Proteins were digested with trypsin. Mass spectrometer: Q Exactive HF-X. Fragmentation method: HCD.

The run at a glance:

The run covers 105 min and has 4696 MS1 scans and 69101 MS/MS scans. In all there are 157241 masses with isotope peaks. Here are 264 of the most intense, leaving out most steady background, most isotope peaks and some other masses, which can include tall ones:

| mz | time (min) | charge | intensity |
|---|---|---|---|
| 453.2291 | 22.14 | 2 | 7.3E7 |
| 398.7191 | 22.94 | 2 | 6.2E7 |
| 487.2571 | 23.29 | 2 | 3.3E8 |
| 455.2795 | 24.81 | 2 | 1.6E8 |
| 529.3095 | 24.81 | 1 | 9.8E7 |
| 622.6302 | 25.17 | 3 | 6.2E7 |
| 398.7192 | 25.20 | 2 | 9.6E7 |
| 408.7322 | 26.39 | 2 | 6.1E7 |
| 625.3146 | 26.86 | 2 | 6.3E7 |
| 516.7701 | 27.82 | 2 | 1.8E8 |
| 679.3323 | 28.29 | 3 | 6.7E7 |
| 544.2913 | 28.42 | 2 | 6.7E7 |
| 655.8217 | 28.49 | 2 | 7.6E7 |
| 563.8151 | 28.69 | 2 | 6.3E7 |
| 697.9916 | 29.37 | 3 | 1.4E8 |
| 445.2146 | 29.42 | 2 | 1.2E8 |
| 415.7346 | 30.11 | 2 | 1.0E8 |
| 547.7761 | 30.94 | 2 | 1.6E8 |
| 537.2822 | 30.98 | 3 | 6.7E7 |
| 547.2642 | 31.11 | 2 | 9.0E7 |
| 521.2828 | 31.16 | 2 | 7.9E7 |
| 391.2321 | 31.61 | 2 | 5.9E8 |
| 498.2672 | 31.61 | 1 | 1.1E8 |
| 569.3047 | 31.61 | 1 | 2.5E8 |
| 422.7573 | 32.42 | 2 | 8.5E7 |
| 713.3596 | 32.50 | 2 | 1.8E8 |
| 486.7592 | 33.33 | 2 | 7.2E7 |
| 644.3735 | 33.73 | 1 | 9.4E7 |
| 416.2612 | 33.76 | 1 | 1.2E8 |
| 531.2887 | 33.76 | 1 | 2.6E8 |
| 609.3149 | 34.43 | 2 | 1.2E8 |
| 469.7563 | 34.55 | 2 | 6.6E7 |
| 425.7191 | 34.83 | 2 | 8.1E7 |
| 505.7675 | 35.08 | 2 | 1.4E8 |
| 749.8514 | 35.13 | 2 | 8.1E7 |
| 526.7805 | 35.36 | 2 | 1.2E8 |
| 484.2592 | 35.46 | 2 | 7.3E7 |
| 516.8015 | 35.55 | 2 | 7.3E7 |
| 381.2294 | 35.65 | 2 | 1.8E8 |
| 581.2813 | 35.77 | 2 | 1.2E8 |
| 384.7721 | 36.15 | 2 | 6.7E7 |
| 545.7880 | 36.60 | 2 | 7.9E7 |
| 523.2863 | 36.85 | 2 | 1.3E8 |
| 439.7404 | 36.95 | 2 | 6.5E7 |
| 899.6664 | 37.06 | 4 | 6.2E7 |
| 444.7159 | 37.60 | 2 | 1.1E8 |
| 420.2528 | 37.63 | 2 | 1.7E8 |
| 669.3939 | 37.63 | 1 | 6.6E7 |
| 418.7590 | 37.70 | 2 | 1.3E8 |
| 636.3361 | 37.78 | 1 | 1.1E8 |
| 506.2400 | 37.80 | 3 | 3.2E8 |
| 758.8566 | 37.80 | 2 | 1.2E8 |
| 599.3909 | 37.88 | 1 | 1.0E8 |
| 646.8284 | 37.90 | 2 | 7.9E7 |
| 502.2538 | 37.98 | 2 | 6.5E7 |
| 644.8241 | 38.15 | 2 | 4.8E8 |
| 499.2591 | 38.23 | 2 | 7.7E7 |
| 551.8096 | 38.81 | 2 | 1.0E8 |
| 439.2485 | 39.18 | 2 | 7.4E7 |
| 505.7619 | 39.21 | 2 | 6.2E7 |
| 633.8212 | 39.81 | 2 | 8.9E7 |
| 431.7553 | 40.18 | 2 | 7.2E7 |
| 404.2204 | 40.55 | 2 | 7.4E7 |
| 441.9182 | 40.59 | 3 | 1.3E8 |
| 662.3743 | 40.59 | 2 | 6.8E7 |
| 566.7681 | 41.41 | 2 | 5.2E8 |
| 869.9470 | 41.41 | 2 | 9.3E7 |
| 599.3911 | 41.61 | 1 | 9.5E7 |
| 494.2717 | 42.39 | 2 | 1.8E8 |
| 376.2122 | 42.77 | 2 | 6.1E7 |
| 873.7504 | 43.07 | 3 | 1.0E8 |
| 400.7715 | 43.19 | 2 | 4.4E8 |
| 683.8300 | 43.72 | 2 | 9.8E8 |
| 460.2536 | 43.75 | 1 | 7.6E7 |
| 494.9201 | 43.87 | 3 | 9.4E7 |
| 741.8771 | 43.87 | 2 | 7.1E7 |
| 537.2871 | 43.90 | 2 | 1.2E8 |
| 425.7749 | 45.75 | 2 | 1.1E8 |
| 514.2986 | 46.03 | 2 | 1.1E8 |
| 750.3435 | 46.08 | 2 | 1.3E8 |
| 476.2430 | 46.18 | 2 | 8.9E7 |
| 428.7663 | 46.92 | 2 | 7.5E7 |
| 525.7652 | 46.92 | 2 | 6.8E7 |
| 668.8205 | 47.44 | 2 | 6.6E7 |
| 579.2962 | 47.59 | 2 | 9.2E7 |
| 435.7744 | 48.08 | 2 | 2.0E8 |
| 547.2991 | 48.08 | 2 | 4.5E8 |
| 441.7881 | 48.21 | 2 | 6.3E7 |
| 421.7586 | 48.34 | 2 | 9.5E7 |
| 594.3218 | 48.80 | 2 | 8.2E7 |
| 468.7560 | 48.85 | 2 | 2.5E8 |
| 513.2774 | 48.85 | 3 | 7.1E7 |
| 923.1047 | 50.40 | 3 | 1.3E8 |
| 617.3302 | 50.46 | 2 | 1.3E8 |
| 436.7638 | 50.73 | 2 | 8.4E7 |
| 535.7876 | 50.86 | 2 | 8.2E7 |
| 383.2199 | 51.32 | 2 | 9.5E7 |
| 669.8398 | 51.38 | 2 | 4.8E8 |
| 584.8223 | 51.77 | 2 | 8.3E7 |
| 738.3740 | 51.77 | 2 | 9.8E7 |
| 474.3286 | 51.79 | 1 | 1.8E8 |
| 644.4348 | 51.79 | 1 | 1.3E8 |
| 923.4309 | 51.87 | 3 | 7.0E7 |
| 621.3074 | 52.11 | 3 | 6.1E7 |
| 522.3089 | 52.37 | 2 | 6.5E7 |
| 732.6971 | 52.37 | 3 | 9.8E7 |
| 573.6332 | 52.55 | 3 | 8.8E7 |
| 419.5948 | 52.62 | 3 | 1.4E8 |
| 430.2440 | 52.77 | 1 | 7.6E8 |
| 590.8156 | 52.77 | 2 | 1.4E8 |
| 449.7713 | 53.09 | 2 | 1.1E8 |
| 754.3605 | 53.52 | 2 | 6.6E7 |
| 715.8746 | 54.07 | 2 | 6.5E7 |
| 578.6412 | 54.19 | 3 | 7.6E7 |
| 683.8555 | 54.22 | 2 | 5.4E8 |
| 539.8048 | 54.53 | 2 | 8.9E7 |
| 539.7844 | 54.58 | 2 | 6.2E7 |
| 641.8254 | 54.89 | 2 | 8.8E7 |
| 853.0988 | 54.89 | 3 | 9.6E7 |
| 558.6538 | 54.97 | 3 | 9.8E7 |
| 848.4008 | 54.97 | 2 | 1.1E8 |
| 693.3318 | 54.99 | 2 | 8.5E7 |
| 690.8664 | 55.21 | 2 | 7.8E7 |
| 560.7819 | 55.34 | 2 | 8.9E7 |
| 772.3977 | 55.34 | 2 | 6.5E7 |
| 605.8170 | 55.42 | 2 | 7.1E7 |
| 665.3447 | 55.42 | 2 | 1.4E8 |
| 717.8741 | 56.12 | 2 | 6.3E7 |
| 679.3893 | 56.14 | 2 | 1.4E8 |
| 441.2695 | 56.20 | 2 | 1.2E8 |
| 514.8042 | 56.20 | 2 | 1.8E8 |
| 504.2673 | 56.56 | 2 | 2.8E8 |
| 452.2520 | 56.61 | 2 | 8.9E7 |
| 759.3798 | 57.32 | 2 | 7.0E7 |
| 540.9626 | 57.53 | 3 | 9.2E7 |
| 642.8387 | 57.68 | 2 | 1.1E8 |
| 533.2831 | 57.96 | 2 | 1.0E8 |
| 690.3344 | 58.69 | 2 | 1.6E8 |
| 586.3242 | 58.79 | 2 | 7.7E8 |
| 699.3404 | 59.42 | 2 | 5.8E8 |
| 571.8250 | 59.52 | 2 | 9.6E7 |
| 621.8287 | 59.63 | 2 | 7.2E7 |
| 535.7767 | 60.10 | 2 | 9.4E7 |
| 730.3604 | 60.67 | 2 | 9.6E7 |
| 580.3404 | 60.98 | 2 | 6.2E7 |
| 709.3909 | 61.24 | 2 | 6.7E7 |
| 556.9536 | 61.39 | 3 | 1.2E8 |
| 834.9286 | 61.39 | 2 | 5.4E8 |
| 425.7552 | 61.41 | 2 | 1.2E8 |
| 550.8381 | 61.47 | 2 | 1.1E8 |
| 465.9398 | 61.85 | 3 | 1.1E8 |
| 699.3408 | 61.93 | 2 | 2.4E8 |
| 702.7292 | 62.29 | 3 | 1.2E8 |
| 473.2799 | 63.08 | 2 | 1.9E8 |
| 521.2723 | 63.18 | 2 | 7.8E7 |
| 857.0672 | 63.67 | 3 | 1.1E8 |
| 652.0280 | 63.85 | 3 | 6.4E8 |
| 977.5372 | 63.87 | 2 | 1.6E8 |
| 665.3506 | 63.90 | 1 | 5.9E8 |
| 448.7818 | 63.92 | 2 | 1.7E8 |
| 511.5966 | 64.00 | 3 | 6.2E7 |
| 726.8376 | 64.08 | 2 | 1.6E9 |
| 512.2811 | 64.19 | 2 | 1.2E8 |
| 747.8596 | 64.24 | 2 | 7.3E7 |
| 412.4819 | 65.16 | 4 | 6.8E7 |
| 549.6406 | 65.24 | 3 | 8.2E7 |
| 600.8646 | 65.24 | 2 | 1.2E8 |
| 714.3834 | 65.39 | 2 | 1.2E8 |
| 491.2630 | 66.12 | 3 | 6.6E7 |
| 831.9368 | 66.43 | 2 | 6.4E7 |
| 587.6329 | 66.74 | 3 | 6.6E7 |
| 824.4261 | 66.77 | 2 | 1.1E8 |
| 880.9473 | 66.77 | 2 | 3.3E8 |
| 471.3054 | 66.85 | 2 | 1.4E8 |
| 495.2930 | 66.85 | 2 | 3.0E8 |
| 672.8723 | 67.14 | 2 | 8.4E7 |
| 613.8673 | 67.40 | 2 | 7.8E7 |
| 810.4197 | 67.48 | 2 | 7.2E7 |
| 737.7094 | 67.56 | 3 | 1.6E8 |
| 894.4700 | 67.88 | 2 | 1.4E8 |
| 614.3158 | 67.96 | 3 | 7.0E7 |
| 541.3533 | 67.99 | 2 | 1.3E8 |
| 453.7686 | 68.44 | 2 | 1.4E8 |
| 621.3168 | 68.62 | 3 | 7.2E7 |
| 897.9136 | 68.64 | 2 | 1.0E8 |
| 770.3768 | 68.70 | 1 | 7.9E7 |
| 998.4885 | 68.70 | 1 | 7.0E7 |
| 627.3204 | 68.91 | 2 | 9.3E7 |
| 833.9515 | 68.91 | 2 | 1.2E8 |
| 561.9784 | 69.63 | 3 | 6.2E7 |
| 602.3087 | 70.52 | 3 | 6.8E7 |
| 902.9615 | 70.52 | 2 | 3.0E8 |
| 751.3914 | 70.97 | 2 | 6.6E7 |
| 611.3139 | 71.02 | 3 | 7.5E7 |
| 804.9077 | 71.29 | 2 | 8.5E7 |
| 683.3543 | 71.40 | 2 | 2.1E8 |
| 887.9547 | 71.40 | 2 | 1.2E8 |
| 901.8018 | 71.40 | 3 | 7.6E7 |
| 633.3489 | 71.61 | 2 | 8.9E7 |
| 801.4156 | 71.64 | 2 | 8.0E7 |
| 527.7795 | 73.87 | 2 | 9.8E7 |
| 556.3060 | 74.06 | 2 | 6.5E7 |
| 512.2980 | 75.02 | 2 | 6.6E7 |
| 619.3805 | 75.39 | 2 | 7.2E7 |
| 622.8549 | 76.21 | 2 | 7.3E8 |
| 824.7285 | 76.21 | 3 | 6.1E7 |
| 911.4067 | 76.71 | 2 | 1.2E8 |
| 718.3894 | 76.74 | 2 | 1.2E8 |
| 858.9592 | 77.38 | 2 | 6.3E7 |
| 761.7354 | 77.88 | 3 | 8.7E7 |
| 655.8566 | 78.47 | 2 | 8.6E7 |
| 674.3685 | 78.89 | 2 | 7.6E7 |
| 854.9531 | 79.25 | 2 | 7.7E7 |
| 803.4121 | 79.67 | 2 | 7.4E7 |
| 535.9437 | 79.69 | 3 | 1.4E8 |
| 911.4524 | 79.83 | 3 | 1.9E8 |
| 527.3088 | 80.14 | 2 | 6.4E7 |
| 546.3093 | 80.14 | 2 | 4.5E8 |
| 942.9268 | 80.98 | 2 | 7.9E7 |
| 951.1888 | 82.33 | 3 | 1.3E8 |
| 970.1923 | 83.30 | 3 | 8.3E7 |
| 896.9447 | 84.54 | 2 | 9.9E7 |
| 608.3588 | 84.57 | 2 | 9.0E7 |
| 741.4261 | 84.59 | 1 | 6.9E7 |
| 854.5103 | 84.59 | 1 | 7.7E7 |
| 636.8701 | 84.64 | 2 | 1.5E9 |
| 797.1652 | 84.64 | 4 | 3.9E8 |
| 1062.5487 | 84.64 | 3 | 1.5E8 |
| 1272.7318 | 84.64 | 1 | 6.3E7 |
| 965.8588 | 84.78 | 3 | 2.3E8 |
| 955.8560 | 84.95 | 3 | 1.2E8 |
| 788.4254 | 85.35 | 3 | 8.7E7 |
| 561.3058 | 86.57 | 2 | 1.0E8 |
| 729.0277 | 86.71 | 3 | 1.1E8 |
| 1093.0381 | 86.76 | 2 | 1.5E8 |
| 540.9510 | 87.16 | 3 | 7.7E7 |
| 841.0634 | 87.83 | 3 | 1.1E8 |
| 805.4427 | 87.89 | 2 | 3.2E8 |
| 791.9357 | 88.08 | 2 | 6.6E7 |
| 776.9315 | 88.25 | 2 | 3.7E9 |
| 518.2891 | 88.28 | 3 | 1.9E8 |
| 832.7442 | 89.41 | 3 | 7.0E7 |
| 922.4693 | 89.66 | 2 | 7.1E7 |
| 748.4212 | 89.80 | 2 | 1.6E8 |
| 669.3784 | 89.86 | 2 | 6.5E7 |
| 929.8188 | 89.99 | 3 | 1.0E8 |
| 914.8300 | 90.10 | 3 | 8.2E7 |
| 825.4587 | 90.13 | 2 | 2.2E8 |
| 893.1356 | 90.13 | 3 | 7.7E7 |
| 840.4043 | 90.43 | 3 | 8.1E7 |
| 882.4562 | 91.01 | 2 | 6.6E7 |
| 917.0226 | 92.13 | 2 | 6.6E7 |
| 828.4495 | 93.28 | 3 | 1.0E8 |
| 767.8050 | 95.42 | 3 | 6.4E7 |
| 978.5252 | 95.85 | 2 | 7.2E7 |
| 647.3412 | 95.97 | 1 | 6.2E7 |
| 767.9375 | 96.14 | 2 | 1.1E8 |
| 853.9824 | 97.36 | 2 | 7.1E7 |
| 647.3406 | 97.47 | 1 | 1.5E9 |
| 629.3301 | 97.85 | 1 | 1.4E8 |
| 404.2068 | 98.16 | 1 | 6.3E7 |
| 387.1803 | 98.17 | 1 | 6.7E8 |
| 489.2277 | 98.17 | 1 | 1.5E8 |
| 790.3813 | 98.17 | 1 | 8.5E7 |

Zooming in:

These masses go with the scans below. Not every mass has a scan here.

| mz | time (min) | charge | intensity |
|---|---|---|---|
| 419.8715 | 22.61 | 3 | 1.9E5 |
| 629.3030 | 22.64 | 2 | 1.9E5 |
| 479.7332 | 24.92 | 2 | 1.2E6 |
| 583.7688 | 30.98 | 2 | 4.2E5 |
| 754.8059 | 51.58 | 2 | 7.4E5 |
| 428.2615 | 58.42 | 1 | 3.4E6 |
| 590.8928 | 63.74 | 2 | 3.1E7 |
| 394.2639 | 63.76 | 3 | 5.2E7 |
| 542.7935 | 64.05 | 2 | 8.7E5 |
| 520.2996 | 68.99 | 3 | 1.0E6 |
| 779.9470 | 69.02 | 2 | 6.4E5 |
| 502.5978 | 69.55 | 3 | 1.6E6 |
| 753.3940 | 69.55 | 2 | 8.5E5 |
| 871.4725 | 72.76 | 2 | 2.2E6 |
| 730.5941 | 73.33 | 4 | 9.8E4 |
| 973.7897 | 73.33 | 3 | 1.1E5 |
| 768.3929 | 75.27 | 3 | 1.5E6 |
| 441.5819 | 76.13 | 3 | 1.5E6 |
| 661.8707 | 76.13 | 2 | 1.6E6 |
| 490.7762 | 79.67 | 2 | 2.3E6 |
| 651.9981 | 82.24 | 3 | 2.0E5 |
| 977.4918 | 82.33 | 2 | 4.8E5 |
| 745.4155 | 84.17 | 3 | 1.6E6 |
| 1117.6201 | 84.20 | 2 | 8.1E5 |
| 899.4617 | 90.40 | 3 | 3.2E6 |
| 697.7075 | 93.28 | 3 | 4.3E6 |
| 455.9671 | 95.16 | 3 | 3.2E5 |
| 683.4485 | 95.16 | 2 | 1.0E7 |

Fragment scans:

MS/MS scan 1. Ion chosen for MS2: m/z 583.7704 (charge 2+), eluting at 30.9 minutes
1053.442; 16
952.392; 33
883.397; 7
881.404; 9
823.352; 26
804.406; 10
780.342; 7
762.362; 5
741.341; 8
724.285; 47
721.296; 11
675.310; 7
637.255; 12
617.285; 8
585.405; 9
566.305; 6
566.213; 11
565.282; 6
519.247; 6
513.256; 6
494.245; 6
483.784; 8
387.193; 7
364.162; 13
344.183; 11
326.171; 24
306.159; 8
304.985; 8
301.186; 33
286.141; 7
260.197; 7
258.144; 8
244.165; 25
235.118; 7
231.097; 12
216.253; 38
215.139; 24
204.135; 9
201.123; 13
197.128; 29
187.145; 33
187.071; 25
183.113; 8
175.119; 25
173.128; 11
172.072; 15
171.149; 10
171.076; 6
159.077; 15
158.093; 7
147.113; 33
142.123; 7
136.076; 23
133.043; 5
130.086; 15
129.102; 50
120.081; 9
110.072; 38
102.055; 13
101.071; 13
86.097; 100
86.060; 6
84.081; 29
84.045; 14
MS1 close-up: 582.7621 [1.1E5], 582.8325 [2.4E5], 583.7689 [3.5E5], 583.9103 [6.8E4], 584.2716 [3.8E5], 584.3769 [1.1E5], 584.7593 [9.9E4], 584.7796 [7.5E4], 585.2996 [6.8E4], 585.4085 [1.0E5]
Ion assignments:
- y1, 175.119
- y4, 566.213
- y5, 637.255
- y6, 724.285
- y7, 823.352
- y8, 952.392
- y9, 1053.442
- b2, 215.139
- b3, 344.183
- y1-NH3, 158.093
- b2-H2O, 197.128
- b3-H2O, 326.171
- a2, 187.145
- int VSA, 258.144
- Imm-E-H2O, 84.045
- Imm-L/I, 86.097
- Imm-E, 102.055
- Imm-C(cam), 133.043
Leading candidate: ITEVSAC[Carbamidomethyl]AC[Carbamidomethyl]R
Match confidence: 0.98
Competing matches: none found

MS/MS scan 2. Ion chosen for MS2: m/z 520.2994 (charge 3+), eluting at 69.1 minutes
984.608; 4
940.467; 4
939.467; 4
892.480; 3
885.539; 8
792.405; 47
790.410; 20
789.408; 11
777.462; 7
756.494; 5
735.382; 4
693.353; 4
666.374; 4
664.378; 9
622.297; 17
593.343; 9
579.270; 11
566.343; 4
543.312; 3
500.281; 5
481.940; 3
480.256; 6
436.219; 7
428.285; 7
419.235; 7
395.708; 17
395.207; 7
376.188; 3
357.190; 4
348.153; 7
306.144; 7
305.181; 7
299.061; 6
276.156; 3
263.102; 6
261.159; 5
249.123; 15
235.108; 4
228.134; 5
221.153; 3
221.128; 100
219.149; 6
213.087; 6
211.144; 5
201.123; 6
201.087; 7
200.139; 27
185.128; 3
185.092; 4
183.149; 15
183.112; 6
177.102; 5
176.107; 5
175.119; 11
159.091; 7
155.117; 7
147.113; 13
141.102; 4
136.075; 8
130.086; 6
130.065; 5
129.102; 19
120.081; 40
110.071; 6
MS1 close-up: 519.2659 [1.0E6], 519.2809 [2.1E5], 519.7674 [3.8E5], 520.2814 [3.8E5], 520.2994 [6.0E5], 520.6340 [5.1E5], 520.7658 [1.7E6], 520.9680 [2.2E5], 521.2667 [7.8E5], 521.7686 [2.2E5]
Ion assignments:
- y1, 147.113
- y4, 428.285
- y7, 756.494
- y8, 885.539
- y9, 984.608
- y10^2, 566.343
- y12^2, 666.374
- b2, 228.134
- y1-H2O, 129.102
- y1-NH3, 130.086
- y2-NH3, 201.123
- a2, 200.139
- int AEF, 348.153
- int EFV, 376.188
- Imm-F, 120.081
Leading candidate: NIAEFVETVKPIAK
Match confidence: 0.99
Competing matches: none found
Probably co-isolated: TFGIWMGTK, charge 2, m/z 520.77; its peaks: b2 249.123, y3 305.181, b3 306.144, y4 436.219, y5 622.297, y6 735.382, y7 792.405

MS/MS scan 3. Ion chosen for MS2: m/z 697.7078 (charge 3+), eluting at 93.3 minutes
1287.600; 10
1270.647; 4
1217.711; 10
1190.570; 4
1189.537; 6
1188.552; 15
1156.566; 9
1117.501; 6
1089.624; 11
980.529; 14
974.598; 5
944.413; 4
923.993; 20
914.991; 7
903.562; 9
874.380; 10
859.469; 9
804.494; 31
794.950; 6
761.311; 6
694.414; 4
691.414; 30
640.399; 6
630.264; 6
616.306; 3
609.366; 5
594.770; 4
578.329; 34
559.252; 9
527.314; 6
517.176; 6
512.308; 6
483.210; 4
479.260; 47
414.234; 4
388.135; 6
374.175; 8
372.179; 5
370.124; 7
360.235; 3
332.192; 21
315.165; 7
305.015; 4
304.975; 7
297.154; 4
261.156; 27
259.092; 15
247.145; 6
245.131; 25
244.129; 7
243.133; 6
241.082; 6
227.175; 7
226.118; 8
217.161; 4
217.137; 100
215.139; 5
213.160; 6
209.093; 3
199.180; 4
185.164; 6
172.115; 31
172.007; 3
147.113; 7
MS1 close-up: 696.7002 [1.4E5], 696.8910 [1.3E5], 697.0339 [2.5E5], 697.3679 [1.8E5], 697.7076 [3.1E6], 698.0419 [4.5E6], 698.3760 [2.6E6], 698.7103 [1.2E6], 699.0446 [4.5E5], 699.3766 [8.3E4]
Ion assignments: none made
Leading candidate: unknown

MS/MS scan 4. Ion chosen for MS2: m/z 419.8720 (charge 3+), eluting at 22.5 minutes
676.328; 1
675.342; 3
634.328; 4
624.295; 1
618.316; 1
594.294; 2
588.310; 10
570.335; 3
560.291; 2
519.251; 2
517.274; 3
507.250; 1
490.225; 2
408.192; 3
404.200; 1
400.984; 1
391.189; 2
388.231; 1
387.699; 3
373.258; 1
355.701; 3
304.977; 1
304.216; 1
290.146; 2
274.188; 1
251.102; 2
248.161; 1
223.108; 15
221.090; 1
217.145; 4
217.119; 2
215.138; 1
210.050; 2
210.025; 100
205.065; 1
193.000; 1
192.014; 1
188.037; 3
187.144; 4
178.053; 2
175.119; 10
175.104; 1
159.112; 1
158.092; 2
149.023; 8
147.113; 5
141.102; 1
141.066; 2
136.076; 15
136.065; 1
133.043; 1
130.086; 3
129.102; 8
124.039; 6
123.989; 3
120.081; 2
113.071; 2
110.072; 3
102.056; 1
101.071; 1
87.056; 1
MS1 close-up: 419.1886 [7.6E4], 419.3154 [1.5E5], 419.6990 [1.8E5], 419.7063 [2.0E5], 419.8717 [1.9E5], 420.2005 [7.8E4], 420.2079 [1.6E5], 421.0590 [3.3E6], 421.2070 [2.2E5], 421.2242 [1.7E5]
Ion assignments:
- y1, 147.113
- y2, 248.161
- y3, 408.192
- y4, 507.250
- y5, 594.294
- b3, 404.200
- b4, 517.274
- y1-H2O, 129.102
- y1-NH3, 130.086
- y4-NH3, 490.225
- b2-H2O^2, 120.081
- Imm-Q, 101.071
- Imm-C(cam), 133.043
Leading candidate: KQM[Oxidation]LM[Oxidation]SVC[Carbamidomethyl]TK
Match confidence: 0.90
Competing matches: none found

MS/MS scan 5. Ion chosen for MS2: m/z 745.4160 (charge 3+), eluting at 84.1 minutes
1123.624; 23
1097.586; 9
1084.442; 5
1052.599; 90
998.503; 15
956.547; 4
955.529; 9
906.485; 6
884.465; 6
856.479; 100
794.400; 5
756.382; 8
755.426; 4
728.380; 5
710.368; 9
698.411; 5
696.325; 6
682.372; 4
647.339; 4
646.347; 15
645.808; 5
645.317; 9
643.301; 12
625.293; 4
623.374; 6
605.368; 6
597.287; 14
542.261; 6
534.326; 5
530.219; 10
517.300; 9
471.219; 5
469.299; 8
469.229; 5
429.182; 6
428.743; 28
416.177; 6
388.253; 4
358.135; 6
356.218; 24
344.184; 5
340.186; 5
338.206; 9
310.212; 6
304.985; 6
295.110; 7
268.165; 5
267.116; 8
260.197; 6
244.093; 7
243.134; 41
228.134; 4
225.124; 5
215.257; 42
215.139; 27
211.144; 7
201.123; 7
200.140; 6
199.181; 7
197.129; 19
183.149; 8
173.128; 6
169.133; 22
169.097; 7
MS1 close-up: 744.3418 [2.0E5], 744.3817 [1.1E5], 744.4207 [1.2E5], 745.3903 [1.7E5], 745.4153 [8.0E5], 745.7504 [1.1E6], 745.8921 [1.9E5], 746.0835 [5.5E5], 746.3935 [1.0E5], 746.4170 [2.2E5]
Ion assignments: none made
Leading candidate: none found

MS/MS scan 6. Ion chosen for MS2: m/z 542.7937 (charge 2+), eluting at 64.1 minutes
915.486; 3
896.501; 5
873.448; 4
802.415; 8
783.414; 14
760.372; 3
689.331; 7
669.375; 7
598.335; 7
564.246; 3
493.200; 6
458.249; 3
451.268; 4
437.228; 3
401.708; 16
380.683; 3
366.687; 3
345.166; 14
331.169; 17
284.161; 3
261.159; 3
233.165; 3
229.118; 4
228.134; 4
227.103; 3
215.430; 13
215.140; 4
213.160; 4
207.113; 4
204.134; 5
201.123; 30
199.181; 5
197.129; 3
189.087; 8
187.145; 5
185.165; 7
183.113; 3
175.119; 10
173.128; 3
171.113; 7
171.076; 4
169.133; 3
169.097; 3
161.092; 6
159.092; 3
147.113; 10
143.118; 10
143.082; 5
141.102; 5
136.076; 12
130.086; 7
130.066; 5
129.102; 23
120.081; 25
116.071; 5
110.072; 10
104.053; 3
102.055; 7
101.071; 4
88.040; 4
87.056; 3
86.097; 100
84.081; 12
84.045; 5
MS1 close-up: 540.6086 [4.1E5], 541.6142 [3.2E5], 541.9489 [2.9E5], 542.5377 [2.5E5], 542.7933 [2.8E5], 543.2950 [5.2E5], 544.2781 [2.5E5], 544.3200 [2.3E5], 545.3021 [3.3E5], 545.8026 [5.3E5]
Ion assignments:
- y1, 175.119
- y3, 451.268
- y4, 598.335
- y5, 669.375
- y6, 783.414
- y7, 896.501
- b2, 189.087
- b2-H2O, 171.076
- b3-H2O, 284.161
- a2, 161.092
- Imm-L/I, 86.097
- Imm-N, 87.056
- Imm-F, 120.081
- Imm-Y, 136.076
Leading candidate: STLNAFLYR
Match confidence: 0.99
Competing matches: none found

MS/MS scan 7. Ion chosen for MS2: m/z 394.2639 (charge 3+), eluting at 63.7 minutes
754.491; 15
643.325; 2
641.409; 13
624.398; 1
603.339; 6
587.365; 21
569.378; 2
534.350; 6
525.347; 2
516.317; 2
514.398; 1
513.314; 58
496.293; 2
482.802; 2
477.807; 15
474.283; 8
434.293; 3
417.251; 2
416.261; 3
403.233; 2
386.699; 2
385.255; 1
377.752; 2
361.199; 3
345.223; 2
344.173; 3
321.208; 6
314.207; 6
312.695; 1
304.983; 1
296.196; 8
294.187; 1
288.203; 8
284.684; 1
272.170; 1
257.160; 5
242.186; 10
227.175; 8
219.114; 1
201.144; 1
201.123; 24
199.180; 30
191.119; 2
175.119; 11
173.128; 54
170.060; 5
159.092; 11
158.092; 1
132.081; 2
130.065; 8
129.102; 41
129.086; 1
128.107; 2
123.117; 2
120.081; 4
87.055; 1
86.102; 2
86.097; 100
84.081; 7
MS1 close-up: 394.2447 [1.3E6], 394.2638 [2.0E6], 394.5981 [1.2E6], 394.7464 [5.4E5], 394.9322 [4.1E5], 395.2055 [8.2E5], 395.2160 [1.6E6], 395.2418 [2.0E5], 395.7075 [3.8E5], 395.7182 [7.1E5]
Ion assignments:
- y1, 175.119
- y2, 288.203
- y3, 345.223
- y4, 416.261
- y5, 513.314
- y5^2, 257.160
- y6, 641.409
- y6^2, 321.208
- y7, 754.491
- y7^2, 377.752
- y8^2, 434.293
- y9^2, 477.807
- y10^2, 534.350
- b2, 227.175
- b3, 314.207
- y1-NH3, 158.092
- y6-NH3^2, 312.695
- y10-H2O^2, 525.347
- b3-H2O, 296.196
- a2, 199.180
- int LS-CO, 173.128
- int LS, 201.123
- int LK, 242.186
- Imm-K-NH3, 84.081
- Imm-L/I, 86.097
Leading candidate: ILSILKPAGIR
Match confidence: 0.99
Competing matches: none found

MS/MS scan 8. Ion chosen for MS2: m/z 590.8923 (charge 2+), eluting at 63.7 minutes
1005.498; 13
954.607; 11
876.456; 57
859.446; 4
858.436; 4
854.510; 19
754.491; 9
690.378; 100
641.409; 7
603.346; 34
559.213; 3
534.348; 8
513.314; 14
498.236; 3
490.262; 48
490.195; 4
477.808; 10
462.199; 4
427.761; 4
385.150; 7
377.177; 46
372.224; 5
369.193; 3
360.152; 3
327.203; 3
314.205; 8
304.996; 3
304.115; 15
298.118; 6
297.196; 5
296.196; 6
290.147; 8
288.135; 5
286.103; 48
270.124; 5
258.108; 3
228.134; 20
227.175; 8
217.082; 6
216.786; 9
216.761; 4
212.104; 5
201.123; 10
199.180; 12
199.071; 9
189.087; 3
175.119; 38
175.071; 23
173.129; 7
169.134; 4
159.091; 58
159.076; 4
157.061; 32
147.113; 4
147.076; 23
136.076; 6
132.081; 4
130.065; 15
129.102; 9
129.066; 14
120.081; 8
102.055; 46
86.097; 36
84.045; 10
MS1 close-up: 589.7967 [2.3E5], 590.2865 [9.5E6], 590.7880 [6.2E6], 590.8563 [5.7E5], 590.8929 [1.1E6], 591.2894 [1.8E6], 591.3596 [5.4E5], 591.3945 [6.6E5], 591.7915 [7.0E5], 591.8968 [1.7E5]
Same neutral mass as scan 7, at another charge and at about the same time. The peaks in common include scan 7's b2, b3, y1, y5, y6, y7, y9^2 and y10^2.
Ion assignments:
- y1, 175.119
- y5, 513.314
- y6, 641.409
- y7, 754.491
- y9, 954.607
- y9^2, 477.808
- y10^2, 534.348
- b2, 227.175
- b3, 314.205
- b3-H2O, 296.196
- a2, 199.180
- Imm-L/I, 86.097
Leading candidate: ILSILKPAGIR
Match confidence: 0.99
Competing matches: none found
Probably co-isolated: SSEWSLLSDR, charge 2, m/z 590.29; its peaks: b2 175.071, y2 290.147, b3 304.115, y3 377.177, b4 490.195, y4 490.262, y5 603.346, y6 690.378, y7 876.456, y8 1005.498

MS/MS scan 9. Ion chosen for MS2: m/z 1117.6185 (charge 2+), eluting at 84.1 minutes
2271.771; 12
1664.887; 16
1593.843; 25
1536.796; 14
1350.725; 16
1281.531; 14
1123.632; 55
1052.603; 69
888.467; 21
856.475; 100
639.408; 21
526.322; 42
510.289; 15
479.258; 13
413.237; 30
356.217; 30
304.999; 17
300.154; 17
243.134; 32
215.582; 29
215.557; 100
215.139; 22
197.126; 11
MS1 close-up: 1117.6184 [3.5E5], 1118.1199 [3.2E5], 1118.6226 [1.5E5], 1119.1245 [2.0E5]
Ion assignments:
- y7, 856.475
- y9, 1052.603
- y10, 1123.632
- y15, 1593.843
- y16, 1664.887
- b2, 243.134
- b3, 356.217
- a2, 215.139
- int PV, 197.126
Leading candidate: ELIITAGGENIAPVPIED[Methyl]QLK
Match confidence: 0.25
Competing matches: ELIITAGGENIAPVPIE[Methyl]DQLK - 0.15; something unlisted - 0.60

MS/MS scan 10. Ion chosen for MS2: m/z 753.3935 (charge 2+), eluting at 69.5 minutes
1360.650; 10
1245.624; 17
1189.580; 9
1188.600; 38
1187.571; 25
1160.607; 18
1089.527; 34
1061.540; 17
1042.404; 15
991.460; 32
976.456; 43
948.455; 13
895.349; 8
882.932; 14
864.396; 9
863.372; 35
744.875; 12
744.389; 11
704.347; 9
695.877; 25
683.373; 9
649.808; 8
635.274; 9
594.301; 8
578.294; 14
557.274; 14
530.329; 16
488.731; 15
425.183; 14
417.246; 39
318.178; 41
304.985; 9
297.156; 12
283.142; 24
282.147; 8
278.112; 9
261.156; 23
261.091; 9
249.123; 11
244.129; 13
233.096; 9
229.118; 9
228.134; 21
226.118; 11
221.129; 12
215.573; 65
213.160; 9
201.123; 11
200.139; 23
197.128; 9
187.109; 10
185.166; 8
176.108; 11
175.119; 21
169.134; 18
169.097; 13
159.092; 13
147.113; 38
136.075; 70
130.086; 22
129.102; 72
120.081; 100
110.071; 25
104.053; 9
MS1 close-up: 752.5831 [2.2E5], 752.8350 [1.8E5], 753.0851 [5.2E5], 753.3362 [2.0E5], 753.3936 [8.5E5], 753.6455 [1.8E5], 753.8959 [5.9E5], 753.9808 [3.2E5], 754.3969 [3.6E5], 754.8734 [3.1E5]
Ion assignments:
- y1, 147.113
- y2, 261.156
- y3, 318.178
- y4, 417.246
- y5, 530.329
- y12^2, 695.877
- b7, 863.372
- b8, 976.456
- b8^2, 488.731
- b10, 1188.600
- b11, 1245.624
- y1-H2O, 129.102
- y1-NH3, 130.086
- y2-NH3, 244.129
- a8, 948.455
- a10, 1160.607
- precursor-H2O^2, 744.389
- precursor-NH3^2, 744.875
- int IV-CO, 185.166
- int IV, 213.160
- Imm-M, 104.053
- Imm-F, 120.081
Leading candidate: DRAEFPM[Oxidation]IIVGNK
Match confidence: 0.98
Competing matches: none found

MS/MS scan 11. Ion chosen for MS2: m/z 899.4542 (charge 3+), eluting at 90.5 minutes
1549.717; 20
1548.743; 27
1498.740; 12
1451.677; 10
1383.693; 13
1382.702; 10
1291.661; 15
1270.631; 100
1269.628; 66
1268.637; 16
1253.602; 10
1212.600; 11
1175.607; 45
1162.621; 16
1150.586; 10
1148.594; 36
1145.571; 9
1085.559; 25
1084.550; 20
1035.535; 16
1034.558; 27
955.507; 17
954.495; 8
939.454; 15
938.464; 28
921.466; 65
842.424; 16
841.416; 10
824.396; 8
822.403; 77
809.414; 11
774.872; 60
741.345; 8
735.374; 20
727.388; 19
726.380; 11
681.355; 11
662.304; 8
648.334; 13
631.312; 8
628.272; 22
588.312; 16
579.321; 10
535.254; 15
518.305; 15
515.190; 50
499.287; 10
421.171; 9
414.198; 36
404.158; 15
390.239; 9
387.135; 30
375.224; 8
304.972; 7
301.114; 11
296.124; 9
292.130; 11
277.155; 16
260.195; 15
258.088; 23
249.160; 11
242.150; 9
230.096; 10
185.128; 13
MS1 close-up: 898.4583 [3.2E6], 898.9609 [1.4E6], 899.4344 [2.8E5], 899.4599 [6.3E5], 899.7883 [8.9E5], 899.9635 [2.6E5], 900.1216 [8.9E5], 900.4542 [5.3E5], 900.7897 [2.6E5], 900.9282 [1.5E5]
Ion assignments:
- y2, 260.195
- y3, 375.224
- y4, 535.254
- y5, 648.334
- y6, 735.374
- y7, 822.403
- y8, 921.466
- y9, 1034.558
- y10, 1162.621
- y11, 1291.661
- y12, 1451.677
- y13, 1548.743
- y13^2, 774.872
- b2, 277.155
- b3, 390.239
- b4, 518.305
- b5, 681.355
- b6, 809.414
- b7, 938.464
- b8, 1035.535
- b9, 1148.594
- y5-NH3, 631.312
- y10-NH3, 1145.571
- a2, 249.160
- int LQ, 242.150
- int QY, 292.130
- int PC[Carbamidomethyl]E, 387.135
- int YQE, 421.171
- int PC[Carbamidomethyl]EQ, 515.190
- int PC[Carbamidomethyl]EQL, 628.272
Leading candidate: YLLQYQEPIPC[Carbamidomethyl]EQLVSSLC[Carbamidomethyl]DIK
Match confidence: 0.99
Competing matches: none found

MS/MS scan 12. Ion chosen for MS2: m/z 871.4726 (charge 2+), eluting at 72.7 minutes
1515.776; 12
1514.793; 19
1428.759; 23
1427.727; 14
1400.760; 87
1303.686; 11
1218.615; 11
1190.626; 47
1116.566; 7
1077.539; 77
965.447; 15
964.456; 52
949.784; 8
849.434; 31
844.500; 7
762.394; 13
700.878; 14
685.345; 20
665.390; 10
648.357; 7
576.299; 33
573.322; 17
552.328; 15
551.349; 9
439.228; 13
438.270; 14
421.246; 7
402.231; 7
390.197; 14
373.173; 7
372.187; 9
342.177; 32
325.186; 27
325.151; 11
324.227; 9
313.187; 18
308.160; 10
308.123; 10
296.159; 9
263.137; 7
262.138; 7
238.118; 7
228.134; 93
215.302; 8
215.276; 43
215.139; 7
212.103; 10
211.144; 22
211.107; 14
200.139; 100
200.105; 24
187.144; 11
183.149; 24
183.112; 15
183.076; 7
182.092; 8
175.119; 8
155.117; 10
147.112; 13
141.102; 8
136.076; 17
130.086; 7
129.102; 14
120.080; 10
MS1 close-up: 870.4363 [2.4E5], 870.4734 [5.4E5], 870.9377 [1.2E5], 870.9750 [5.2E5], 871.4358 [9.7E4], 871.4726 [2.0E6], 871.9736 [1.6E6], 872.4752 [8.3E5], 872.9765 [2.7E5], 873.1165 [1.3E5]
Ion assignments:
- y1, 147.112
- y2, 262.138
- y3, 390.197
- y5, 576.299
- y7, 762.394
- y8, 849.434
- y9, 964.456
- y10, 1077.539
- y11, 1190.626
- y12, 1303.686
- y13, 1400.760
- y13^2, 700.878
- y14, 1514.793
- b2, 228.134
- b3, 342.177
- b4, 439.228
- b6, 665.390
- y1-H2O, 129.102
- y1-NH3, 130.086
- y3-H2O, 372.187
- y3-NH3, 373.173
- b2-NH3, 211.107
- b3-NH3, 325.151
- a2, 200.139
- int PL-CO, 183.149
- int PL, 211.144
- int NP, 212.103
- int PLL, 324.227
- int INP, 325.186
- int INPL, 438.270
Leading candidate: NINPLLLDSSVSVQDK
Match confidence: 0.99
Competing matches: none found

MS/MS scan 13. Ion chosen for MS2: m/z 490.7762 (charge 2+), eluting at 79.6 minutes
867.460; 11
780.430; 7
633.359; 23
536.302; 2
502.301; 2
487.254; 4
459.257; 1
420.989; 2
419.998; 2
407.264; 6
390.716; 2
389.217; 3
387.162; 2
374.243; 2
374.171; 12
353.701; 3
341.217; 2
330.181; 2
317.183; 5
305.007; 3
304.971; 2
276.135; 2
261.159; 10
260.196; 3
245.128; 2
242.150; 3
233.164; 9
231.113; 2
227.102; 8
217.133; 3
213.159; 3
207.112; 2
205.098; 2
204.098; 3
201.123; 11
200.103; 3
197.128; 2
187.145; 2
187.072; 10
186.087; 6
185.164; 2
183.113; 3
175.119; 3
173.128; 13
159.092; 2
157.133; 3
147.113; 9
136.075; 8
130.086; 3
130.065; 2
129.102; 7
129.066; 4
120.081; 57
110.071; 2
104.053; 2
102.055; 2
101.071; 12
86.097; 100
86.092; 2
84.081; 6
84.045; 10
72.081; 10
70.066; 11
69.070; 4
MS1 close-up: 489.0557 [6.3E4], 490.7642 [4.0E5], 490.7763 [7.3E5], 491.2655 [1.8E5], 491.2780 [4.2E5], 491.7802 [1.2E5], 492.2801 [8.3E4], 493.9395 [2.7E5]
Ion assignments:
- y1, 147.113
- y2, 260.196
- y3, 407.264
- y4, 536.302
- y5, 633.359
- y5^2, 317.183
- y6, 780.430
- y6^2, 390.716
- y7, 867.460
- b2, 201.123
- y1-H2O, 129.102
- y1-NH3, 130.086
- b2-H2O, 183.113
- b3-H2O, 330.181
- a2, 173.128
- int FP-CO, 217.133
- int PE, 227.102
- int FL-CO, 233.164
- int FP, 245.128
- int FL, 261.159
- int FPE, 374.171
- int PEFL, 487.254
- Imm-P, 70.066
- Imm-E-H2O, 84.045
- Imm-K-NH3, 84.081
- Imm-L/I, 86.097
- Imm-E, 102.055
- Imm-F, 120.081
Leading candidate: ISFPEFLK
Match confidence: 0.99
Competing matches: none found

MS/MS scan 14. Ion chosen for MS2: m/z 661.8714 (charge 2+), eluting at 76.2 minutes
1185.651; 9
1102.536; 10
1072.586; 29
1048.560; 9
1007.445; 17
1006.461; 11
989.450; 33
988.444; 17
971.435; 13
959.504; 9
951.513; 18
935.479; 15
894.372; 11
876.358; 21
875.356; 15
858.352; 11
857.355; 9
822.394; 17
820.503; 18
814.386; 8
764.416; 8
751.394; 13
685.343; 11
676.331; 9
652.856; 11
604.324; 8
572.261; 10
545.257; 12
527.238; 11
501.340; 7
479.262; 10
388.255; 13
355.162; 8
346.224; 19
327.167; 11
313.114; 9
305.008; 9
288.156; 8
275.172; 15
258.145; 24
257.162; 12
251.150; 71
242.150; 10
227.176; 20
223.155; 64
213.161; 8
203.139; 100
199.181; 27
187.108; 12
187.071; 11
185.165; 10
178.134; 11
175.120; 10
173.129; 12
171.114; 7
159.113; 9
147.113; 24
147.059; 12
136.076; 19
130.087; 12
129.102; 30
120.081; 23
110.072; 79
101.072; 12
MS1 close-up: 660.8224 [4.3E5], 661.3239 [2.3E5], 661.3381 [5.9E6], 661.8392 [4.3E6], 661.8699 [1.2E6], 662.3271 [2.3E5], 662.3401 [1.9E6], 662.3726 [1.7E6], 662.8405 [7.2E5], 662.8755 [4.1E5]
Ion assignments:
- y1, 147.113
- y2, 275.172
- y3, 388.255
- y4, 501.340
- y8, 959.504
- y9, 1072.586
- y10, 1185.651
- b2, 251.150
- b4, 479.262
- b7, 822.394
- b8, 935.479
- b9, 1048.560
- y1-H2O, 129.102
- y1-NH3, 130.087
- y2-H2O, 257.162
- y2-NH3, 258.145
- b3-H2O, 346.224
- a2, 223.155
- precursor-H2O^2, 652.856
- Imm-Q, 101.072
- Imm-H, 110.072
Leading candidate: HLLDVEDLLQK
Match confidence: 0.99
Competing matches: none found

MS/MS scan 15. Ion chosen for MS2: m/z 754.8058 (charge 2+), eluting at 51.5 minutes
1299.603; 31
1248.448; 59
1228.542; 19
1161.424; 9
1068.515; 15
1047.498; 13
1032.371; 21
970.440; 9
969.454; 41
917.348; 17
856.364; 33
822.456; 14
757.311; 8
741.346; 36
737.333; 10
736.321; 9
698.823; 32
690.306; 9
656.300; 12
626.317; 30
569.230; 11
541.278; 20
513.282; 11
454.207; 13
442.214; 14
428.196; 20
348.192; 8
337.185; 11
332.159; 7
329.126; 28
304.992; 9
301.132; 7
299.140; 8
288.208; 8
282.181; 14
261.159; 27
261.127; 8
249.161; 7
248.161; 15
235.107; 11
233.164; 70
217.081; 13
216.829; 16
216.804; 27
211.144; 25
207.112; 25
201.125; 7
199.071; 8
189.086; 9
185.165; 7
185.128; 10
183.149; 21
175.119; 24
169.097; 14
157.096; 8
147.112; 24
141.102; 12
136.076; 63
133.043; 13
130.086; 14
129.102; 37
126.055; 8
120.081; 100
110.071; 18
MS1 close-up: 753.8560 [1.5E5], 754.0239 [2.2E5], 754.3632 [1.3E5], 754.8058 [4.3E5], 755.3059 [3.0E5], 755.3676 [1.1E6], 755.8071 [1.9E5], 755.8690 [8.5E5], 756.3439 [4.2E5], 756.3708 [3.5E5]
Ion assignments:
- y1, 147.112
- y3, 454.207
- y4, 569.230
- y6, 757.311
- y7, 917.348
- y8, 1032.371
- y9, 1161.424
- y10, 1248.448
- b2, 261.159
- b3, 348.192
- y1-H2O, 129.102
- y1-NH3, 130.086
- a2, 233.164
- Imm-F, 120.081
- Imm-C(cam), 133.043
Leading candidate: LFSEDC[Carbamidomethyl]STDC[Carbamidomethyl]FK
Match confidence: 0.99
Competing matches: none found

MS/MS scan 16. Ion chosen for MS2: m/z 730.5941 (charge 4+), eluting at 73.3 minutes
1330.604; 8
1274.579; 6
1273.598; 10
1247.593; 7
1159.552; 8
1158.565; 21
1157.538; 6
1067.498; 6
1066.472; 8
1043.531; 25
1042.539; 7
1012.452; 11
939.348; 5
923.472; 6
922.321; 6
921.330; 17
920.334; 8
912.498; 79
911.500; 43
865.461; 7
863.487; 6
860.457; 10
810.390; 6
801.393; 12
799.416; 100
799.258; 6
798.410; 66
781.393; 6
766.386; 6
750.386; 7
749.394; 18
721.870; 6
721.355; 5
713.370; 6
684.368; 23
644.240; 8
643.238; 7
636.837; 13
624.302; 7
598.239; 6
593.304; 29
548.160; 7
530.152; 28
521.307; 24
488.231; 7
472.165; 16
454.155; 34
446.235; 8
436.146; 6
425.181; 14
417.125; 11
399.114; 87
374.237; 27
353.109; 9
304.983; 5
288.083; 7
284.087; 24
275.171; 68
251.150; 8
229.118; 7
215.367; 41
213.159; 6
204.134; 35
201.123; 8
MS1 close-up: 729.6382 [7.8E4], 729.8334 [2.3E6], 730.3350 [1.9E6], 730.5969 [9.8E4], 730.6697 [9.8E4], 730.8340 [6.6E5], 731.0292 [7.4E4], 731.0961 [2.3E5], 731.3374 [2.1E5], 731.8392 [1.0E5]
Ion assignments:
- y4, 446.235
- y5, 593.304
- y7, 749.394
- b2, 251.150
- b9^2, 488.231
- b12^2, 636.837
- b18^2, 1012.452
Leading candidate: HLGITNDSHIIAYDNDEDFGVFSSPR
Match confidence: 0.90
Competing matches: none found

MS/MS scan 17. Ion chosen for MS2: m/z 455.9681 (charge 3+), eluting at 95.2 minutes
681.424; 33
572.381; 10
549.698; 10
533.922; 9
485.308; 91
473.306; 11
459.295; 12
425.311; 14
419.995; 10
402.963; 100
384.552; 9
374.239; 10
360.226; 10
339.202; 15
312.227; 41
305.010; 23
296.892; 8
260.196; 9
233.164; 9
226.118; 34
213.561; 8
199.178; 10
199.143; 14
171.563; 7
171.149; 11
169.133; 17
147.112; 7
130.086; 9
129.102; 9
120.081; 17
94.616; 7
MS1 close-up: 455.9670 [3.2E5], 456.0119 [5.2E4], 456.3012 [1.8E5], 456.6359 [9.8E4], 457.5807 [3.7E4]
Ion assignments:
- y1, 147.112
- y2, 260.196
- y4, 485.308
- y6, 681.424
- b2, 199.143
- b3, 312.227
- b4, 425.311
- b5, 572.381
- y1-H2O, 129.102
- y1-NH3, 130.086
- a2, 171.149
- int PQ, 226.118
- int PQL, 339.202
- Imm-F, 120.081
Leading candidate: VVIIFIPVPQLK
Match confidence: 0.99
Competing matches: none found

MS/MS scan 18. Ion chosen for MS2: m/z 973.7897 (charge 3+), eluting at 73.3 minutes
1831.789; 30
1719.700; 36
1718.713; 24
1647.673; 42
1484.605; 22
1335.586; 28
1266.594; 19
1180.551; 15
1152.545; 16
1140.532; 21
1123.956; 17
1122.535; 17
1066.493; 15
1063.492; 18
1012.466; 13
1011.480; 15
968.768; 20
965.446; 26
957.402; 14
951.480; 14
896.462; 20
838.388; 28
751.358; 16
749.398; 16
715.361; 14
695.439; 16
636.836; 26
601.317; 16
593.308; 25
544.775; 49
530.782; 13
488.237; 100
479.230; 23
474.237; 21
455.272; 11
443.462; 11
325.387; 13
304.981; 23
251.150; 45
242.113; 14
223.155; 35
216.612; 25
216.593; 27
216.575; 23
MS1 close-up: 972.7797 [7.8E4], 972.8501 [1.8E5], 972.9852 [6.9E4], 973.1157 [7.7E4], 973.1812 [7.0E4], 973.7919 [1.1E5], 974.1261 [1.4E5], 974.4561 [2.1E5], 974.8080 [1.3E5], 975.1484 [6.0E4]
Same neutral mass as scan 16, at another charge and at about the same time. Shared peaks include scan 16's b2, b9^2, b12^2, b18^2, y5 and y7.
Ion assignments:
- y5, 593.308
- y7, 749.398
- y8, 896.462
- y9, 1011.480
- y10, 1140.532
- y13, 1484.605
- y14, 1647.673
- y15, 1718.713
- y16, 1831.789
- b2, 251.150
- b9^2, 488.237
- b10^2, 544.775
- b11^2, 601.317
- b12^2, 636.836
- b18^2, 1012.466
- y10-H2O, 1122.535
- b9-H2O^2, 479.230
- a2, 223.155
Leading candidate: HLGITNDSHIIAYDNDEDFGVFSSPR
Match confidence: 0.90
Competing matches: none found

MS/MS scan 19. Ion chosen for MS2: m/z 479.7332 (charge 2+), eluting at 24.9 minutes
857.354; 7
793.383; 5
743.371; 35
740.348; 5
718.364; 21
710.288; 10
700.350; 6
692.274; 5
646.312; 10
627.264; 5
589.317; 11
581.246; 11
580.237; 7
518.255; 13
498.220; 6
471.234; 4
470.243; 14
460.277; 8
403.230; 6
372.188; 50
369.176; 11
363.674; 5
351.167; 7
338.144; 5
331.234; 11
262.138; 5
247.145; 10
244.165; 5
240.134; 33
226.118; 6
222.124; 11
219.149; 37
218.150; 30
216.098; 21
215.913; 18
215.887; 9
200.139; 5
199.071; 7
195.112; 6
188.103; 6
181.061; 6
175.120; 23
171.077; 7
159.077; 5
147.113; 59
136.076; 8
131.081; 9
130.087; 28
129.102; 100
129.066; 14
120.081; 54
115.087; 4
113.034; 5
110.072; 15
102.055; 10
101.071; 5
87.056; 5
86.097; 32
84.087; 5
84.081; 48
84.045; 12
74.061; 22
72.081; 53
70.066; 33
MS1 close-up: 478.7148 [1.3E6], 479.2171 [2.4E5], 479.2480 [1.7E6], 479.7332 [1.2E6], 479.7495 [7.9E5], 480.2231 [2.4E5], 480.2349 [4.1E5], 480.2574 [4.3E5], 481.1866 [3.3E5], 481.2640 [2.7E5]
Ion assignments:
- y1, 175.120
- y3, 403.230
- y4, 518.255
- y5, 646.312
- y6, 743.371
- y6^2, 372.188
- b2, 216.098
- y6-NH3^2, 363.674
- b2-NH3, 199.071
- a1, 74.061
- a2, 188.103
- Imm-P, 70.066
- Imm-Q-NH3, 84.045
- Imm-L/I, 86.097
- Imm-N, 87.056
- Imm-Q, 101.071
Leading candidate: TNPQN[Deamidated]LDR
Match confidence: 0.98
Competing matches: none found

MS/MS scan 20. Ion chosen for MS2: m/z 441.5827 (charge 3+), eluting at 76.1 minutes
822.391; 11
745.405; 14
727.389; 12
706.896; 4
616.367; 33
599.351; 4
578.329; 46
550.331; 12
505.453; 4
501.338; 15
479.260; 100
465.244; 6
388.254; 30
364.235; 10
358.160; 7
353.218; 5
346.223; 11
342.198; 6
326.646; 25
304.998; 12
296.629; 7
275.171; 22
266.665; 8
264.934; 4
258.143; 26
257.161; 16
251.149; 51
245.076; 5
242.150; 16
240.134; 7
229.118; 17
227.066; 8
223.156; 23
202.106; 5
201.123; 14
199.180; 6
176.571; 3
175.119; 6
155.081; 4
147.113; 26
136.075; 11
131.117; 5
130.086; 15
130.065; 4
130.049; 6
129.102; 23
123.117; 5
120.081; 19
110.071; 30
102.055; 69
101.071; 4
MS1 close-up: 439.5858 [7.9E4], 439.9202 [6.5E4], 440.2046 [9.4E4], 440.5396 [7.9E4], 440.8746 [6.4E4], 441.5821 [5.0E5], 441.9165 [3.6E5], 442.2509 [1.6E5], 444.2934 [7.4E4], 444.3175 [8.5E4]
Same neutral mass as scan 14, at another charge and at about the same time. Shared peaks include that scan's b2, b4, b7, y1, y2, y3 and y4.
Ion assignments:
- y1, 147.113
- y2, 275.171
- y3, 388.254
- y4, 501.338
- y5, 616.367
- y6, 745.405
- b2, 251.149
- b3, 364.235
- b4, 479.260
- b4^2, 240.134
- b5, 578.329
- b7, 822.391
- y1-H2O, 129.102
- y1-NH3, 130.086
- y2-H2O, 257.161
- y2-NH3, 258.143
- y6-H2O, 727.389
- b3-H2O, 346.223
- a2, 223.156
- a5, 550.331
- int LD-CO, 201.123
- int ED-H2O, 227.066
- int LD, 229.118
- int LQ, 242.150
- int ED, 245.076
- int EDL, 358.160
- Imm-Q, 101.071
- Imm-E, 102.055
- Imm-H, 110.071
Leading candidate: HLLDVEDLLQK
Match confidence: 0.99
Competing matches: none found

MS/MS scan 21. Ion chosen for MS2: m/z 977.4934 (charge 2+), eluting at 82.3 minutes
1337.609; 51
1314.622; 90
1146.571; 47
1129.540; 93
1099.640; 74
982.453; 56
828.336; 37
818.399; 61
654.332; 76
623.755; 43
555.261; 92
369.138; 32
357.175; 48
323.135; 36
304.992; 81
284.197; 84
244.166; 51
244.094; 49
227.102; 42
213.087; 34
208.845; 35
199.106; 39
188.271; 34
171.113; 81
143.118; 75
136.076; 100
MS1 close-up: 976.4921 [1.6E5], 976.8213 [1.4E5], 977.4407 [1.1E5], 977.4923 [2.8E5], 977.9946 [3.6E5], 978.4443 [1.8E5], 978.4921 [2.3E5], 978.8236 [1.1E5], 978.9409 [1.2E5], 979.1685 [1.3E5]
Ion assignments:
- y4, 555.261
- y5, 654.332
- y9, 1129.540
- y11, 1314.622
- b2, 171.113
- b3, 284.197
- a2, 143.118
- int AGD, 244.094
- int LAGD, 357.175
- Imm-Y, 136.076
Leading candidate: AVLAGDLGQFNDVVMNYK
Match confidence: 0.90
Competing matches: none found

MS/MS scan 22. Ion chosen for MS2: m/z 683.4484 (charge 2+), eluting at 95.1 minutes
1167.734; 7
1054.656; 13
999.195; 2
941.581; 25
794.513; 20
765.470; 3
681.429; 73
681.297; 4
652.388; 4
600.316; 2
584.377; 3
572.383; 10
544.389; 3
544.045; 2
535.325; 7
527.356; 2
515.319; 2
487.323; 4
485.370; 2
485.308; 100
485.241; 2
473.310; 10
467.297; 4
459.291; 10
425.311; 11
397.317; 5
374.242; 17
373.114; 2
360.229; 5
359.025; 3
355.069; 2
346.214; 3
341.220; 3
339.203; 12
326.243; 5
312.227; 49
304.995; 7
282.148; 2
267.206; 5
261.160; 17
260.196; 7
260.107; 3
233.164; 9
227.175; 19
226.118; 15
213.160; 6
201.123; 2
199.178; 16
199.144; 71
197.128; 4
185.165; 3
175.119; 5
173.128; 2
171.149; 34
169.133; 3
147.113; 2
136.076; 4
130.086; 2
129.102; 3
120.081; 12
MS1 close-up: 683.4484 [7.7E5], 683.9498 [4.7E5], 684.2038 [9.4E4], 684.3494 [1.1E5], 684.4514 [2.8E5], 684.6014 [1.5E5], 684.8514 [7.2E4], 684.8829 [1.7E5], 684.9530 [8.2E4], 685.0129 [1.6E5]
Same neutral mass as scan 17, at another charge and at about the same time. Recurring here: scan 17's b2, b3, b4, b5, y1, y2, y4 and y6.
Ion assignments:
- y1, 147.113
- y2, 260.196
- y4, 485.308
- y5, 584.377
- y6, 681.429
- y6^2, 341.220
- y7, 794.513
- y8, 941.581
- y9, 1054.656
- b2, 199.144
- b3, 312.227
- b4, 425.311
- b5, 572.383
- y1-H2O, 129.102
- y1-NH3, 130.086
- y4-H2O, 467.297
- a2, 171.149
- a4, 397.317
- a5, 544.389
- int PV-CO, 169.133
- int VI-CO, 185.165
- int PV, 197.128
- int II-CO, 199.178
- int VI, 213.160
- int PQ, 226.118
- int II, 227.175
- int IF-CO, 233.164
- int IF, 261.160
- int VII, 326.243
- int PQL, 339.203
- int IIF, 374.242
- int VIIF, 473.310
- int PVPQL, 535.325
- Imm-F, 120.081
Leading candidate: VVIIFIPVPQLK
Match confidence: 0.99
Competing matches: none found

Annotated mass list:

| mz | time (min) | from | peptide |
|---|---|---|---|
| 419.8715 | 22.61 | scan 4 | KQM[Oxidation]LM[Oxidation]SVC[Carbamidomethyl]TK |
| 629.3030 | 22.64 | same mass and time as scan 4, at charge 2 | KQM[Oxidation]LM[Oxidation]SVC[Carbamidomethyl]TK |
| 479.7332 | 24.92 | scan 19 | TNPQN[Deamidated]LDR |
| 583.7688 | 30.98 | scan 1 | ITEVSAC[Carbamidomethyl]AC[Carbamidomethyl]R |
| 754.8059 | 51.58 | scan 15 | LFSEDC[Carbamidomethyl]STDC[Carbamidomethyl]FK |
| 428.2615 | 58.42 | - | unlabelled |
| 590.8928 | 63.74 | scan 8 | ILSILKPAGIR |
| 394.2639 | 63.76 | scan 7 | ILSILKPAGIR |
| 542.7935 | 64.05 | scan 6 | STLNAFLYR |
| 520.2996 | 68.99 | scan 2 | NIAEFVETVKPIAK |
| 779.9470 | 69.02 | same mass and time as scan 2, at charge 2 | NIAEFVETVKPIAK |
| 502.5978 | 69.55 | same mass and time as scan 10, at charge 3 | DRAEFPM[Oxidation]IIVGNK |
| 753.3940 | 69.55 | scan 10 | DRAEFPM[Oxidation]IIVGNK |
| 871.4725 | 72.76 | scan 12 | NINPLLLDSSVSVQDK |
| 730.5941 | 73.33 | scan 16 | HLGITNDSHIIAYDNDEDFGVFSSPR |
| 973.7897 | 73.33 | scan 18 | HLGITNDSHIIAYDNDEDFGVFSSPR |
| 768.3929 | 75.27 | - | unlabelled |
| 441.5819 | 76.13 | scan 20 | HLLDVEDLLQK |
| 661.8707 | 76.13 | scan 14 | HLLDVEDLLQK |
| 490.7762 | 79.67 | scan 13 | ISFPEFLK |
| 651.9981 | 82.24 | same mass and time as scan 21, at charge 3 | AVLAGDLGQFNDVVMNYK |
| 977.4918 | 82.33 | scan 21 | AVLAGDLGQFNDVVMNYK |
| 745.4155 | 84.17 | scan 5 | unlabelled |
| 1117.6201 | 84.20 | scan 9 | ELIITAGGENIAPVPIED[Methyl]QLK (only a guess) |
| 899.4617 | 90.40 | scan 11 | YLLQYQEPIPC[Carbamidomethyl]EQLVSSLC[Carbamidomethyl]DIK |
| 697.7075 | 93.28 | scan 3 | unlabelled |
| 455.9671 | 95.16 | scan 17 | VVIIFIPVPQLK |
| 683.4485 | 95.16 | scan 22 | VVIIFIPVPQLK |